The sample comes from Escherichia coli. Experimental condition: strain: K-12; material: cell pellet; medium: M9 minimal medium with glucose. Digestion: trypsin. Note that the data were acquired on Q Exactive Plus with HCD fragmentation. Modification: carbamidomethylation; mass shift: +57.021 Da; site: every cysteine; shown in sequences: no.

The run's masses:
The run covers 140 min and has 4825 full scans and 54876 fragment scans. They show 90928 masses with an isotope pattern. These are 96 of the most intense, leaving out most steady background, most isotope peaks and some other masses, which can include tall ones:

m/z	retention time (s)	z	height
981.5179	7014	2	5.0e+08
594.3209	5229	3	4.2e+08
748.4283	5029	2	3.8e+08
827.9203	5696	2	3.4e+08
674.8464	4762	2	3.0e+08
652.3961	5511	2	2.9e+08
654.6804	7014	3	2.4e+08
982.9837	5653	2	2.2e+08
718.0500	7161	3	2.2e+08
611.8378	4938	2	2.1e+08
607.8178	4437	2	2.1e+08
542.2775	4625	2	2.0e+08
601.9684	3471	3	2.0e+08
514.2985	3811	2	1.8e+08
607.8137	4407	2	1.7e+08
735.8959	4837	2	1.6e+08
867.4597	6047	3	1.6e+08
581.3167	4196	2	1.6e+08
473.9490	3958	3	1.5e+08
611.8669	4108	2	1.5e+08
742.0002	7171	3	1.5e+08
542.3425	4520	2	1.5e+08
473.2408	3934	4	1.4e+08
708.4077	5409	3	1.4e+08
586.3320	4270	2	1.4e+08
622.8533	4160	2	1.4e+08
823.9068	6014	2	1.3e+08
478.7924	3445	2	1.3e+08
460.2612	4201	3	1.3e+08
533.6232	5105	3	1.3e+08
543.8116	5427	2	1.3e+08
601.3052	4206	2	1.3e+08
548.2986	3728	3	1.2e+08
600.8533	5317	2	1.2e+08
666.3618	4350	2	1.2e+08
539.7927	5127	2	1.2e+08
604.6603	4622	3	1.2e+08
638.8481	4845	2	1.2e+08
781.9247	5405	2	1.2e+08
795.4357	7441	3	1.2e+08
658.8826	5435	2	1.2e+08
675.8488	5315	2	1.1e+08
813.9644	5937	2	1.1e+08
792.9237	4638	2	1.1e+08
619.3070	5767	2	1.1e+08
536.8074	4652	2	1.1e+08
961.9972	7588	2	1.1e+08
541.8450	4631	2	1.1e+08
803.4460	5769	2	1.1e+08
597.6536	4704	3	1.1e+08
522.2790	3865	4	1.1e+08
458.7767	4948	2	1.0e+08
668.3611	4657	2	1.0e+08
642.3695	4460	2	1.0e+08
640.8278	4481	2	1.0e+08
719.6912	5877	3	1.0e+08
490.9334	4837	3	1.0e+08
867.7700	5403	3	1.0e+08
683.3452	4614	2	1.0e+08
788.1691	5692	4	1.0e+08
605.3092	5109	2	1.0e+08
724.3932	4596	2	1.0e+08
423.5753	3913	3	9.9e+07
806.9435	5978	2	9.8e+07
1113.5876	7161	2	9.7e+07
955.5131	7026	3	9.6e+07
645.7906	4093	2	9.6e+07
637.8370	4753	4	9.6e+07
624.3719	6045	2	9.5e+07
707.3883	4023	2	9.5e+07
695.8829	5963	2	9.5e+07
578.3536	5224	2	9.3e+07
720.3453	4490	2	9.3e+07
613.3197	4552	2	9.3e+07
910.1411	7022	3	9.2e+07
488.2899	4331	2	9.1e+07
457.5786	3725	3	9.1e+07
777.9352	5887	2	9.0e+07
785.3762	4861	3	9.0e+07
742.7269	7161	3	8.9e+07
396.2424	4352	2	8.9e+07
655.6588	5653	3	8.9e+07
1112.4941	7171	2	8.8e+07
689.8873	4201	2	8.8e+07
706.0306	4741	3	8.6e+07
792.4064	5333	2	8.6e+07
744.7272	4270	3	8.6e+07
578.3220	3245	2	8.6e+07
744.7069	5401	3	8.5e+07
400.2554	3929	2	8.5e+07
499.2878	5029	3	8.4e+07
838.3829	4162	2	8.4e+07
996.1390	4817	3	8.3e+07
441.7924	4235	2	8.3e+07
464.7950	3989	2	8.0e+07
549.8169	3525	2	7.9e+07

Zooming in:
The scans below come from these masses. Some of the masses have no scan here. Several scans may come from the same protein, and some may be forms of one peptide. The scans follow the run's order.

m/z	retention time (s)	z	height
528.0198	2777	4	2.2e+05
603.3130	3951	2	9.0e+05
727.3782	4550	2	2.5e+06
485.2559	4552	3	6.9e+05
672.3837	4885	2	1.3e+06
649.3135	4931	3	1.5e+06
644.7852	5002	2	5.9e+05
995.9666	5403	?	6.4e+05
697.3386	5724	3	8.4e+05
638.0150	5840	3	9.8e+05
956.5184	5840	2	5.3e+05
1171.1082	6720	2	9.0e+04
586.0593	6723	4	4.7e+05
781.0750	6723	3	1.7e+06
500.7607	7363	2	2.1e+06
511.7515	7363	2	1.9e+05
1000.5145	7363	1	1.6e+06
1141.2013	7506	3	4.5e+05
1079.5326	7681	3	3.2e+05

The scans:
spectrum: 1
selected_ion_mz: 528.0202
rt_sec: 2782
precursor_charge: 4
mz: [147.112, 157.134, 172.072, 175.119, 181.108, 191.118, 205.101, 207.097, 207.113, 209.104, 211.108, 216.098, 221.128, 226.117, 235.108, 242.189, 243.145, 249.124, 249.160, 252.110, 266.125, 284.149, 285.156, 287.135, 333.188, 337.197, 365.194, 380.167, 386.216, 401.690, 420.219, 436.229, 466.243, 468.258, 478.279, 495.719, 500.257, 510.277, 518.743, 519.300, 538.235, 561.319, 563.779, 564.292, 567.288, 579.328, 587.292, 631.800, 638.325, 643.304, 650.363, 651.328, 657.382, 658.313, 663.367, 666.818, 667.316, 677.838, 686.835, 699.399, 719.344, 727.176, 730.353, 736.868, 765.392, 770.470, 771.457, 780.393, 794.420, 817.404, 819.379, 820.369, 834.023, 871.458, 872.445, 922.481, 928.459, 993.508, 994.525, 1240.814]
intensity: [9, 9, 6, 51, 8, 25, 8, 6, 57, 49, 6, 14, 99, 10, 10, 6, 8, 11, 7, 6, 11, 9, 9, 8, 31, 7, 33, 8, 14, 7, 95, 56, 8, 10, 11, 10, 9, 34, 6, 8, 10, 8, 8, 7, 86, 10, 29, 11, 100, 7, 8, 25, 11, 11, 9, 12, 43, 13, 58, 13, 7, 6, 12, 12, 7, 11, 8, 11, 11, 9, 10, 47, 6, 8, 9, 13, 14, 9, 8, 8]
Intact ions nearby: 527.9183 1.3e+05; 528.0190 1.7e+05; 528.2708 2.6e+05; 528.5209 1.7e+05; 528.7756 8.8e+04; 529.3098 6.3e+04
Fragment assignments:
175.119: y1
333.188: y3
420.219: y4
567.288: y5
284.149: y5^2
638.325: y6
794.420: y8
922.481: y9
993.508: y10
651.328: y13^2
730.353: y15^2
209.104: b2
266.125: b3
365.194: b4
478.279: b5
579.328: b6
650.363: b7
686.835: b15^2
561.319: b6-H2O
677.838: b15-H2O^2
181.108: a2
337.197: a4
172.072: int. GN
207.113: int. FS-CO
216.098: int. SAG
235.108: int. FS
252.110: int. NH
285.156: int. QGV
287.135: int. ASAG
380.167: int. AGNH
What it could be: {"AHGVITASAGNHAQGVAFSSAR": 0.99}

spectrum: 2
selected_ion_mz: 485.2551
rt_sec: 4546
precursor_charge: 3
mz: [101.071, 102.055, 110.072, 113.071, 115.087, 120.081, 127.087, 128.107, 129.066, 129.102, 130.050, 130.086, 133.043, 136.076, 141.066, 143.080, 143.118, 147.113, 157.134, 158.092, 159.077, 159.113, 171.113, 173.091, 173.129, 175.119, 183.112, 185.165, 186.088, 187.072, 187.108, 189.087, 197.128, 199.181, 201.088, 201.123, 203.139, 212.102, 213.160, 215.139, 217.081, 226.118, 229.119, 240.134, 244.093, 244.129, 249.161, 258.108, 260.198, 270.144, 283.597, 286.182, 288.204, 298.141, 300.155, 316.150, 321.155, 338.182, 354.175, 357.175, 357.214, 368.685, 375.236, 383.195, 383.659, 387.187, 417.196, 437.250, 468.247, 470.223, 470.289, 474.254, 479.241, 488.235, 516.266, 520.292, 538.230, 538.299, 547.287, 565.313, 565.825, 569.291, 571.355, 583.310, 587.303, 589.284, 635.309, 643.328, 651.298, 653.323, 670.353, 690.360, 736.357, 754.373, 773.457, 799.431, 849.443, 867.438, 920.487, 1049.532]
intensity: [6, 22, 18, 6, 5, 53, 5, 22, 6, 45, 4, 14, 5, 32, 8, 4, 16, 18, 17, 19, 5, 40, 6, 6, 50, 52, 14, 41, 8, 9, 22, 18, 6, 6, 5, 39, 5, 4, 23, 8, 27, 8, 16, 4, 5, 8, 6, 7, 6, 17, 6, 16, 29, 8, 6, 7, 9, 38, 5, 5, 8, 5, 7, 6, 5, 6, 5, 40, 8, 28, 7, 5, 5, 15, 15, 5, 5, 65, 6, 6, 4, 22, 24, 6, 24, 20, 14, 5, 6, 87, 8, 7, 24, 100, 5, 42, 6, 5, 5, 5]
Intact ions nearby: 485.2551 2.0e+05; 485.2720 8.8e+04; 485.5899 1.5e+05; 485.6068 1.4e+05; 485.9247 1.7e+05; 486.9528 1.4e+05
Fragment assignments:
175.119: y1
338.182: y2
437.250: y3
538.299: y4
653.323: y5
754.373: y6
201.123: b2
516.266: b5
587.303: b6
158.092: y1-NH3
321.155: y2-NH3
520.292: y4-H2O
635.309: y5-H2O
736.357: y6-H2O
368.685: y6-H2O^2
849.443: y7-H2O
920.487: y8-H2O
1049.532: y9-H2O
183.112: b2-H2O
270.144: b3-H2O
569.291: b6-H2O
173.129: a2
159.113: int. SV-CO
173.091: int. EA-CO
187.108: int. SV
189.087: int. TS
197.128: int. IT-H2O
201.088: int. EA
215.139: int. IT
217.081: int. TD
229.119: int. VE
298.141: int. SVE-H2O
300.155: int. VEA
316.150: int. SVE
387.187: int. SVEA
417.196: int. TSVE
102.055: imm(E)
136.076: imm(Y)
What it could be: {"VTSVEAITDTVYR": 0.99}

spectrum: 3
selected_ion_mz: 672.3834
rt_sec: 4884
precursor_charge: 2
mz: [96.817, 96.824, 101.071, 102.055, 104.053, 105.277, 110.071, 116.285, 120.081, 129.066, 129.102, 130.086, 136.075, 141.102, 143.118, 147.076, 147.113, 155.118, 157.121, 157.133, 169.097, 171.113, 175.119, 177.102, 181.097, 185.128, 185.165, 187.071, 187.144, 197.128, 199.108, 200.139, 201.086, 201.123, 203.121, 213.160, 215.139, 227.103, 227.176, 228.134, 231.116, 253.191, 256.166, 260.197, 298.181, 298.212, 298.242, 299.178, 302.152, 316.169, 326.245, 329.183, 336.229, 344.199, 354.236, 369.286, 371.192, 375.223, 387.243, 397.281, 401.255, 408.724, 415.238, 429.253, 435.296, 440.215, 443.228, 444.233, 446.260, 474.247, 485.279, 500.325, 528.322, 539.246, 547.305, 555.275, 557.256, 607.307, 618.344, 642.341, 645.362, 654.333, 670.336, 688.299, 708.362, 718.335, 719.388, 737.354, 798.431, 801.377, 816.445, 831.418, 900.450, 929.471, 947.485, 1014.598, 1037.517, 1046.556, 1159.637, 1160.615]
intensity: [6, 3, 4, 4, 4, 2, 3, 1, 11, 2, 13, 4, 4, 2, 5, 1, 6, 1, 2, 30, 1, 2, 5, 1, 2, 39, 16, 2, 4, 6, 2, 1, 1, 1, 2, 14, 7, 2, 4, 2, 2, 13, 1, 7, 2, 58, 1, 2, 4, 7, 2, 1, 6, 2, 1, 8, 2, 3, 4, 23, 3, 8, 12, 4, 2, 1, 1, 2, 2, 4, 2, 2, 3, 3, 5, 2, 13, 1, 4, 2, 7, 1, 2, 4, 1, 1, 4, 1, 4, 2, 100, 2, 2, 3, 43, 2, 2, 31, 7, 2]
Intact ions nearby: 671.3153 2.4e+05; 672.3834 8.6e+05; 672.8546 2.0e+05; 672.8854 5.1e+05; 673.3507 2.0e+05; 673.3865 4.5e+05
Fragment assignments:
147.113: y1
260.197: y2
375.223: y3
446.260: y4
547.305: y5
618.344: y6
719.388: y7
816.445: y8
408.724: y8^2
947.485: y9
474.247: y9^2
1046.556: y10
1159.637: y11
185.128: b2
298.212: b3
397.281: b4
528.322: b5
129.102: y1-H2O
130.086: y1-NH3
798.431: y8-H2O
929.471: y9-H2O
157.133: a2
369.286: a4
500.325: a5
171.113: int. PT-CO
181.097: int. PT-H2O
185.165: int. IV-CO
187.071: int. AD
199.108: int. PT
203.121: int. VM-CO
213.160: int. IV
227.176: int. LI
231.116: int. VM
326.245: int. LIV
344.199: int. IVM
371.192: int. PTAT
557.256: int. PTATAD
104.053: imm(M)
What it could be: {"ALIVMPTATADIK": 0.99}

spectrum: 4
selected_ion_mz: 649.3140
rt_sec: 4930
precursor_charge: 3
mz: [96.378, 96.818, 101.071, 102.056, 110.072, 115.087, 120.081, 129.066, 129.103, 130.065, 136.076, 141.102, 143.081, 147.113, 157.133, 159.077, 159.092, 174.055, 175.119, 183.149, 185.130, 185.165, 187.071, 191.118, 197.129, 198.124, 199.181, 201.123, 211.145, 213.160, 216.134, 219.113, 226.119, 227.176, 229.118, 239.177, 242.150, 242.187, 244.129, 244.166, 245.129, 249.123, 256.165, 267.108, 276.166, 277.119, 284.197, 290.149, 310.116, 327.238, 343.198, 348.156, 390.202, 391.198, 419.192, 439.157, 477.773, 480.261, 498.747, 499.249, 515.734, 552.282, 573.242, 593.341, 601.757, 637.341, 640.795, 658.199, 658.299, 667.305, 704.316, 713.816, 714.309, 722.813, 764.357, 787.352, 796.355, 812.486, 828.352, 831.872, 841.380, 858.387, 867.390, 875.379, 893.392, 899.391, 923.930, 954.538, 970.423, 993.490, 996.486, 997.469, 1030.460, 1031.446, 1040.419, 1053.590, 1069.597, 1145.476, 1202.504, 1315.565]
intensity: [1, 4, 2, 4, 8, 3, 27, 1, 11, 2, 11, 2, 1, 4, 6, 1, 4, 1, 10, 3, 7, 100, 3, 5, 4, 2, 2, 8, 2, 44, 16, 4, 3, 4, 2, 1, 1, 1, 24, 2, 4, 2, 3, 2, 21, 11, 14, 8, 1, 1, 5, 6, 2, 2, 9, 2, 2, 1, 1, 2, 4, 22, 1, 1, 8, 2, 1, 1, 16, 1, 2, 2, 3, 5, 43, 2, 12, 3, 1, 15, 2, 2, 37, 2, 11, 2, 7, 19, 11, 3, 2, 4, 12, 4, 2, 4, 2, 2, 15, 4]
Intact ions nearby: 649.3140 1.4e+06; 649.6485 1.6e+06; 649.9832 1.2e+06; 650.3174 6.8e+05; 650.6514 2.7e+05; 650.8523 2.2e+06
Fragment assignments:
175.119: y1
276.166: y2
552.282: y4
667.305: y5
764.357: y6
893.392: y7
1030.460: y8
515.734: y8^2
1145.476: y9
573.242: y9^2
1202.504: y10
601.757: y10^2
658.299: y11^2
722.813: y12^2
796.355: y13^2
831.872: y14^2
867.390: y15^2
923.930: y16^2
213.160: b2
284.197: b3
713.816: y12-H2O^2
714.309: y12-NH3^2
787.352: y13-H2O^2
858.387: y15-H2O^2
185.165: a2
115.087: int. AA-CO
143.081: int. AA
157.133: int. LA-CO
185.130: int. LA
191.118: int. AF-CO
219.113: int. AF
249.123: int. FE-CO
256.165: int. LAA
267.108: int. HE
277.119: int. FE
290.149: int. AAF
310.116: int. GDH
348.156: int. AFE
390.202: int. FEL
419.192: int. AAFE
439.157: int. GDHE
102.056: imm(E)
110.072: imm(H)
120.081: imm(F)
What it could be: {"VLAAFELGDHEPDFETR": 0.99}

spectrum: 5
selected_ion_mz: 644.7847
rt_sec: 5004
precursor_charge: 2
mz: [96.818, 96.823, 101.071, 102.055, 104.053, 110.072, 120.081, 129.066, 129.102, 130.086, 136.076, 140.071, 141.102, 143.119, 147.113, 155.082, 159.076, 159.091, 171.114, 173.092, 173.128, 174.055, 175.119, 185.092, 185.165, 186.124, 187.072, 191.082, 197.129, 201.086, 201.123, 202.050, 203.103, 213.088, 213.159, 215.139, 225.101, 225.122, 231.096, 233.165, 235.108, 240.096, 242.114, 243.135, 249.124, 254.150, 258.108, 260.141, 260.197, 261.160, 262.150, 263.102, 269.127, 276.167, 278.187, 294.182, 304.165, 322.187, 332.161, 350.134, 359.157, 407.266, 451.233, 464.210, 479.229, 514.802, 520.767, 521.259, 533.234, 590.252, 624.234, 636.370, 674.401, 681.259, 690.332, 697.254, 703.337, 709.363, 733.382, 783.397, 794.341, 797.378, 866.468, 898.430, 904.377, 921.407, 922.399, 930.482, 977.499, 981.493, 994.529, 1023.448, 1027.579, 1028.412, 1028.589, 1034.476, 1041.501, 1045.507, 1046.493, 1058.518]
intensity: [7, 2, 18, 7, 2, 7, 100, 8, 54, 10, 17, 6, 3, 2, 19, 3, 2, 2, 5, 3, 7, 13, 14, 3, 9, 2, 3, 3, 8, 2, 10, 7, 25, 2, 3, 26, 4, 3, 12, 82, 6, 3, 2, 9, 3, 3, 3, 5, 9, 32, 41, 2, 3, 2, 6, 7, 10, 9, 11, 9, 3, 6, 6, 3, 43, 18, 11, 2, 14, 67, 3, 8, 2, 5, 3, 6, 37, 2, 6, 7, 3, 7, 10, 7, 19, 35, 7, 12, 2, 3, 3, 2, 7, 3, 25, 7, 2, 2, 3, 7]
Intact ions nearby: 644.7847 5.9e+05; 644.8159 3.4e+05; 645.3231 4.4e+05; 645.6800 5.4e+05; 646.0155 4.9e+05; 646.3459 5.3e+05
Fragment assignments: nothing assigned
What it could be: unknown

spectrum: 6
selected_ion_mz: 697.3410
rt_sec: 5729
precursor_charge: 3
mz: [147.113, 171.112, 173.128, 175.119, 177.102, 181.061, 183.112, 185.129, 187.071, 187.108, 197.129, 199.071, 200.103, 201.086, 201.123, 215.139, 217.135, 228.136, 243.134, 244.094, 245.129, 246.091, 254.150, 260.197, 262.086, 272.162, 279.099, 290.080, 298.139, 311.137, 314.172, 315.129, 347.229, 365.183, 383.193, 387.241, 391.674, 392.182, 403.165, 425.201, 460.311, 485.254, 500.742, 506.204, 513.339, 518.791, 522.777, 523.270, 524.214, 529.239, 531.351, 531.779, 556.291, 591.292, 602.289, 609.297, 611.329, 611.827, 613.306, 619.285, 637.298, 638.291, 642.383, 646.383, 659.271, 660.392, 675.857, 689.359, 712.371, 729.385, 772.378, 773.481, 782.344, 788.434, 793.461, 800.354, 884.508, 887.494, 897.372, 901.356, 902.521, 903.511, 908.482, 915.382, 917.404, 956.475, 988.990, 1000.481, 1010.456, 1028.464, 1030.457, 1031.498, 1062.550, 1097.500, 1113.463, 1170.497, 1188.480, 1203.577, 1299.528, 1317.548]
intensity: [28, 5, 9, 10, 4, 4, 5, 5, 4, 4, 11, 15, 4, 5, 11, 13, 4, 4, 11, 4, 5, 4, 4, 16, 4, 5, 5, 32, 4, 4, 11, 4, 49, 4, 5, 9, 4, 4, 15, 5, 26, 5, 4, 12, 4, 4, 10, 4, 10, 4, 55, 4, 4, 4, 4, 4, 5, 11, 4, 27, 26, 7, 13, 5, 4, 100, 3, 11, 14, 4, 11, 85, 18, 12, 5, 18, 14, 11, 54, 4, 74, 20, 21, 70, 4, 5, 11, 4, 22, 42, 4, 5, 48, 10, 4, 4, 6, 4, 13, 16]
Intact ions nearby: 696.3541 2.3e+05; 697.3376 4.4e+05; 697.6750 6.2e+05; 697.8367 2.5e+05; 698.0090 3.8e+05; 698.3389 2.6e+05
Fragment assignments:
147.113: y1
260.197: y2
347.229: y3
460.311: y4
531.351: y5
660.392: y6
773.481: y7
387.241: y7^2
902.521: y8
1062.550: y9
531.779: y9^2
524.214: b4
637.298: b5
800.354: b6
915.382: b7
1028.464: b8
1188.480: b9
1317.548: b10
659.271: b10^2
513.339: y5-H2O
642.383: y6-H2O
884.508: y8-H2O
522.777: y9-H2O^2
523.270: y9-NH3^2
506.204: b4-H2O
619.285: b5-H2O
782.344: b6-H2O
391.674: b6-H2O^2
897.372: b7-H2O
1010.456: b8-H2O
1170.497: b9-H2O
1299.528: b10-H2O
609.297: a5
173.128: int. LS-CO
183.112: int. LS-H2O
185.129: int. AL
201.086: int. EA
201.123: int. LS
215.139: int. EL-CO
243.134: int. EL
254.150: int. ALS-H2O
262.086: int. CE-CO
272.162: int. ALS
279.099: int. YD
290.080: int. CE
314.172: int. LEA
392.182: int. LYD
403.165: int. LCE
529.239: int. HLYD
What it could be: {"EEQHLYDLCELEALSLK": 0.99}

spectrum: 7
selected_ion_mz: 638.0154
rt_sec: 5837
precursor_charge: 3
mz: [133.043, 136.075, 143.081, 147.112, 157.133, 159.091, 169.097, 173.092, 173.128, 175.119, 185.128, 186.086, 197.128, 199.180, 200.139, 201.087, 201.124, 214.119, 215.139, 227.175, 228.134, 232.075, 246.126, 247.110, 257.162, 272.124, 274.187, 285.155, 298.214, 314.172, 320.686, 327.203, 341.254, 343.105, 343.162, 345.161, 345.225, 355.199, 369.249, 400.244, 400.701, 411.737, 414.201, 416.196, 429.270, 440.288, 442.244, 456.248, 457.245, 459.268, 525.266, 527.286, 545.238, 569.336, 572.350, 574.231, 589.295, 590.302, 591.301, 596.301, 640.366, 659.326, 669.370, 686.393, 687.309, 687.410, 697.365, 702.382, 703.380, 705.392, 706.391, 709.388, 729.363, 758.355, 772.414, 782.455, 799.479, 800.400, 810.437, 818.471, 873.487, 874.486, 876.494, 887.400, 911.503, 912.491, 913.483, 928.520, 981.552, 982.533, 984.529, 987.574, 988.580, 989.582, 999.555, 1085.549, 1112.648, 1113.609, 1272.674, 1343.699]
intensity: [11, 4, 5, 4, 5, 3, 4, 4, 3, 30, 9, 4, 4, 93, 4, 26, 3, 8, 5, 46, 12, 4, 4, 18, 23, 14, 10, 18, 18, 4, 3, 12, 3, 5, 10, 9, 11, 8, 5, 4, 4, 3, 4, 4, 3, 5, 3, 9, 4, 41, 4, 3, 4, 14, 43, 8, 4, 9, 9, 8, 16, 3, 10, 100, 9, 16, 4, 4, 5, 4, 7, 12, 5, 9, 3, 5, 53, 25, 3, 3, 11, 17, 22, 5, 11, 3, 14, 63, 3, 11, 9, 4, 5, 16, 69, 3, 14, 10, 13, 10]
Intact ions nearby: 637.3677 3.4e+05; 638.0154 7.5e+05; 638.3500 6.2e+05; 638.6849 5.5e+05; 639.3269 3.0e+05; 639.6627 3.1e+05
Fragment assignments:
175.119: y1
274.187: y2
345.225: y3
459.268: y4
572.350: y5
686.393: y6
799.479: y7
400.244: y7^2
928.520: y8
999.555: y9
1112.648: y10
1272.674: y11
1343.699: y12
227.175: b2
298.214: b3
369.249: b4
440.288: b5
569.336: b6
640.366: b7
800.400: b8
913.483: b9
984.529: b10
257.162: y2-NH3
442.244: y4-NH3
669.370: y6-NH3
782.455: y7-NH3
911.503: y8-NH3
456.248: y8-NH3^2
981.552: y9-H2O
982.533: y9-NH3
199.180: a2
341.254: a4
143.081: int. AA
157.133: int. IA-CO
173.092: int. AE-CO
185.128: int. IA
186.086: int. NA
200.139: int. LN-CO
201.087: int. AE
214.119: int. AAA
228.134: int. LN
232.075: int. AC
272.124: int. AAE
285.155: int. NAV
314.172: int. IAE
327.203: int. IAAA
343.162: int. AAAE
345.161: int. ACI
416.196: int. ACIA
133.043: imm(C(cam))
What it could be: {"LIAAAEACIAELNLNAVR": 0.99}

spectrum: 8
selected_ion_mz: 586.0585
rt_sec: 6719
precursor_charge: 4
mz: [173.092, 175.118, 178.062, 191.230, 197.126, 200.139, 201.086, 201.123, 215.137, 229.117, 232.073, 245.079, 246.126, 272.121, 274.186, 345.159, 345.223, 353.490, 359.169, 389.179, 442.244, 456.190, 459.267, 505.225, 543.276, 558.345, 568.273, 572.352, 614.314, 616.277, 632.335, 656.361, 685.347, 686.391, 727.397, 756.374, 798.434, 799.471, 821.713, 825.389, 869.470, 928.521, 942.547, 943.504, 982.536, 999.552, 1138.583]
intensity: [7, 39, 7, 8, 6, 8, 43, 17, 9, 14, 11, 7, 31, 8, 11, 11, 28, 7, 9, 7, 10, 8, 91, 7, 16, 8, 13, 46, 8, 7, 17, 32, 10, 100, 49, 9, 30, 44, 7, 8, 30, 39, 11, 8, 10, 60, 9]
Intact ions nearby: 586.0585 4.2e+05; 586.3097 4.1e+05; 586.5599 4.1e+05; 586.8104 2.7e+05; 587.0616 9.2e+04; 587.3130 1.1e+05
Relative to scan 7, this peptide measures about 429.18 Da heavier. Shared peaks include that scan's y2, y3, y4, y5, y6, y7, y8 and y9. Shifted by that mass: that scan's b2 to 656.361 (b6 here), b3 to 727.397 (b7 here), b4 to 798.434 (b8 here), b5 to 869.470 (b9 here).
Fragment assignments:
175.118: y1
274.186: y2
345.223: y3
459.267: y4
572.352: y5
686.391: y6
799.471: y7
928.521: y8
999.552: y9
543.276: b5
656.361: b6
727.397: b7
798.434: b8
869.470: b9
442.244: y4-NH3
982.536: y9-NH3
173.092: int. AE-CO
201.086: int. AE
232.073: int. AC
272.121: int. AAE
345.159: int. ACI
What it could be: {"ADDKLIAAAEACIAELNLNAVR": 0.99}

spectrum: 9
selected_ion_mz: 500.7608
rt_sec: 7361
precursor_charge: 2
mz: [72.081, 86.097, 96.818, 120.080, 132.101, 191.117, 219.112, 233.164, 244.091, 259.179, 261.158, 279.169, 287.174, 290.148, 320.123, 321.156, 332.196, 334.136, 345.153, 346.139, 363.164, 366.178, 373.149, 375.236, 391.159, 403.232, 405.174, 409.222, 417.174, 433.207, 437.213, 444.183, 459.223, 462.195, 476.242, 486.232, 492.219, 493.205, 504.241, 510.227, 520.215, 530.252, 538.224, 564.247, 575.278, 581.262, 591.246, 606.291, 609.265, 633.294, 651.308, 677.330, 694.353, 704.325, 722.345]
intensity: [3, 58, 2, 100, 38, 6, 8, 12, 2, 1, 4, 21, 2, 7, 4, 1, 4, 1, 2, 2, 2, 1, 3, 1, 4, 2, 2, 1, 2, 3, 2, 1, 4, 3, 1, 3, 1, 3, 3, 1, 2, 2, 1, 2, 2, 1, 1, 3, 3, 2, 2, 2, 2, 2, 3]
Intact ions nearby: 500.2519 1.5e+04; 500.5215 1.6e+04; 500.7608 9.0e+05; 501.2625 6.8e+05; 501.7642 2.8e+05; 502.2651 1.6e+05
Fragment assignments:
132.101: y1
279.169: y2
261.158: b2
433.207: b4
504.241: b5
651.308: b6
722.345: b7
332.196: y3-H2O
486.232: b5-H2O
633.294: b6-H2O
233.164: a2
694.353: a7
191.117: int. AF-CO
219.112: int. AF
244.091: int. GDA
290.148: int. AFA
320.123: int. FGD
334.136: int. DAF
366.178: int. FAF
391.159: int. FGDA
405.174: int. DAFA
437.213: int. AFAF
86.097: imm(L/I)
120.080: imm(F)
What it could be: {"LFGDAFAFI": 0.99}

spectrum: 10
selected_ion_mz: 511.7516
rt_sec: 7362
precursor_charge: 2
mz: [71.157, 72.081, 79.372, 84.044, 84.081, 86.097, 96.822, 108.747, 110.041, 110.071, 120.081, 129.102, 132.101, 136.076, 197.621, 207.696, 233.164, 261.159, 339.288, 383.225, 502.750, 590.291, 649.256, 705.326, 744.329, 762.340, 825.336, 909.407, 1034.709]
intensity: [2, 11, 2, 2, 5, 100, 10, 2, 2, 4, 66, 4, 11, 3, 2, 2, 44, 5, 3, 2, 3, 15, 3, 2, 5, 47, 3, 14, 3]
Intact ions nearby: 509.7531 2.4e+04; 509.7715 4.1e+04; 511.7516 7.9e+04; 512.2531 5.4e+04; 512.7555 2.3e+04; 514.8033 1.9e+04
Relative to scan 9, this peptide measures about 21.98 Da heavier. Recurring here: that scan's b2 and y1. Shifted by that mass: that scan's b7 to 744.329.
Fragment assignments:
132.101: y1
705.326: y6
762.340: y7
909.407: y8
261.159: b2
744.329: b7
233.164: a2
86.097: imm(L/I)
120.081: imm(F)
What it could be: {"LFGDAFAFI with a sodium ion in place of a proton (+21.982 Da); the site is not settled": 0.90}

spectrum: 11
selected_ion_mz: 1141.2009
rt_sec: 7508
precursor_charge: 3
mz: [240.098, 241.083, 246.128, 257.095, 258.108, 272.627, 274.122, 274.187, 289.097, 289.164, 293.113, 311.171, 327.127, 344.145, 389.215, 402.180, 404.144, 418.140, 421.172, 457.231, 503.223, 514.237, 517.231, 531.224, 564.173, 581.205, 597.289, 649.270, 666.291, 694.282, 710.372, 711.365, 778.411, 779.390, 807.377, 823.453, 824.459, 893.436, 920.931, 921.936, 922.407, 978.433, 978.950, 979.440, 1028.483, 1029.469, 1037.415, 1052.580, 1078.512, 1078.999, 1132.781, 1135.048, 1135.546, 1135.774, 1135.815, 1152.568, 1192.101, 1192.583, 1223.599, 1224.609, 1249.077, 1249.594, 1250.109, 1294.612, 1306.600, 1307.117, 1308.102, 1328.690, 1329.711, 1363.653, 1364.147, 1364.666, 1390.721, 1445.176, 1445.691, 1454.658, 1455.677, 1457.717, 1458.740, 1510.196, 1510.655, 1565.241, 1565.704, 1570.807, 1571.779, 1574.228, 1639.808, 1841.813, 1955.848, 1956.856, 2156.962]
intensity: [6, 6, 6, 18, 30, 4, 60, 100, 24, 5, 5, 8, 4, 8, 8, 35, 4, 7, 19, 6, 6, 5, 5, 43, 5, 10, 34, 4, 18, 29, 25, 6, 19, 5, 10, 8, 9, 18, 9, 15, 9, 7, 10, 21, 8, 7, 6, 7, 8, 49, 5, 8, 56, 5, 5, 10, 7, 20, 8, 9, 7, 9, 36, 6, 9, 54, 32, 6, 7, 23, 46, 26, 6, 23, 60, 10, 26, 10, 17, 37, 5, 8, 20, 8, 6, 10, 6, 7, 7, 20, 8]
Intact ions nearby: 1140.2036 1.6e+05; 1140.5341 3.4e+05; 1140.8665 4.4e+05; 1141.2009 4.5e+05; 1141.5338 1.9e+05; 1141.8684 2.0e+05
Fragment assignments:
274.187: y2
389.215: y3
778.411: y6
893.436: y7
1152.568: y9
1223.599: y10
1454.658: y12
920.931: y16^2
1955.848: y17
978.433: y17^2
1078.512: y19^2
1135.048: y20^2
1249.077: y22^2
1306.600: y23^2
274.122: b2
402.180: b3
531.224: b4
694.282: b5
807.377: b6
922.407: b7
1037.415: b8
1364.666: b11
1135.546: y9-NH3
1445.691: b12-H2O
246.128: a2
666.291: a5
344.145: int. LDD
418.140: int. CQE
421.172: int. QEY
457.231: int. LDDI
581.205: int. CQEY
1224.609: y10 M+1
1956.856: y17 M+1
What it could be: {"LCQEYLDDIITVDSDAICAAMKDLFEDVR selected as M+3": 0.99}

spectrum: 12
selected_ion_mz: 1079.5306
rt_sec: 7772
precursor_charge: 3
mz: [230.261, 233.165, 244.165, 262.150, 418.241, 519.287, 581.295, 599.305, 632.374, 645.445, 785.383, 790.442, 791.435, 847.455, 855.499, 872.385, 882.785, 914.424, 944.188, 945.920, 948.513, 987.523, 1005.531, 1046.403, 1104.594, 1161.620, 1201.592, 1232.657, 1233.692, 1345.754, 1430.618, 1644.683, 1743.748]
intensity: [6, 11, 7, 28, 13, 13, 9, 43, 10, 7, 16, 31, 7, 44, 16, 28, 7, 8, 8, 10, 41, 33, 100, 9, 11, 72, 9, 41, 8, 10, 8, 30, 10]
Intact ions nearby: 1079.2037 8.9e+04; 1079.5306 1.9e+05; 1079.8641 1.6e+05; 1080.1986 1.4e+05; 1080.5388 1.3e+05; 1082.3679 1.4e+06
Fragment assignments: nothing assigned
What it could be: no peptide assigned

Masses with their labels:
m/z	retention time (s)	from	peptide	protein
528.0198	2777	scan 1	AHGVITASAGNHAQGVAFSSAR	ilvA
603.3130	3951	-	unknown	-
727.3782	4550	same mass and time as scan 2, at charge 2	VTSVEAITDTVYR	fre
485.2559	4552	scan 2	VTSVEAITDTVYR	fre
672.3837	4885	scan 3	ALIVMPTATADIK	ilvA
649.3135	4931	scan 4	VLAAFELGDHEPDFETR	ilvA
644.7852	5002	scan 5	unknown	-
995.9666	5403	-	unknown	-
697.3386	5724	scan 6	EEQHLYDLCELEALSLK	fre
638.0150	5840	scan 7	LIAAAEACIAELNLNAVR	mtnN
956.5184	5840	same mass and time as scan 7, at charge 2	LIAAAEACIAELNLNAVR	mtnN
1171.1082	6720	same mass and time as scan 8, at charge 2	ADDKLIAAAEACIAELNLNAVR	mtnN
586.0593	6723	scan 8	ADDKLIAAAEACIAELNLNAVR	mtnN
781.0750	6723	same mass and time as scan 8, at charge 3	ADDKLIAAAEACIAELNLNAVR	mtnN
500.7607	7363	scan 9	LFGDAFAFI	fre
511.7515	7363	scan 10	LFGDAFAFI + a sodium ion in place of a proton (+21.982 Da) (site open)	fre
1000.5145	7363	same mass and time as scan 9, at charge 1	LFGDAFAFI	fre
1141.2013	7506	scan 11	LCQEYLDDIITVDSDAICAAMKDLFEDVR selected as M+3	ilvA
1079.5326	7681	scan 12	unknown	-

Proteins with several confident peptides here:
- Scans 1, 3, 4 and 11: 4 peptides of L-threonine dehydratase biosynthetic IlvA (ilvA, P04968). These scans cover residues 79-100, 105-117, 254-282 and 475-491 of its 514 residues.
- Scans 2, 6, 9 and 10: 3 peptides of NAD(P)H-flavin reductase (fre, P0AEN3). These scans cover residues 8-20, 142-158 and 225-233 of its 233 residues.
- Scans 7 and 8: 2 peptides of 5'-methylthioadenosine/S-adenosylhomocysteine nucleosidase (mtnN, P0AF14). These scans cover residues 121-142 of its 232 residues.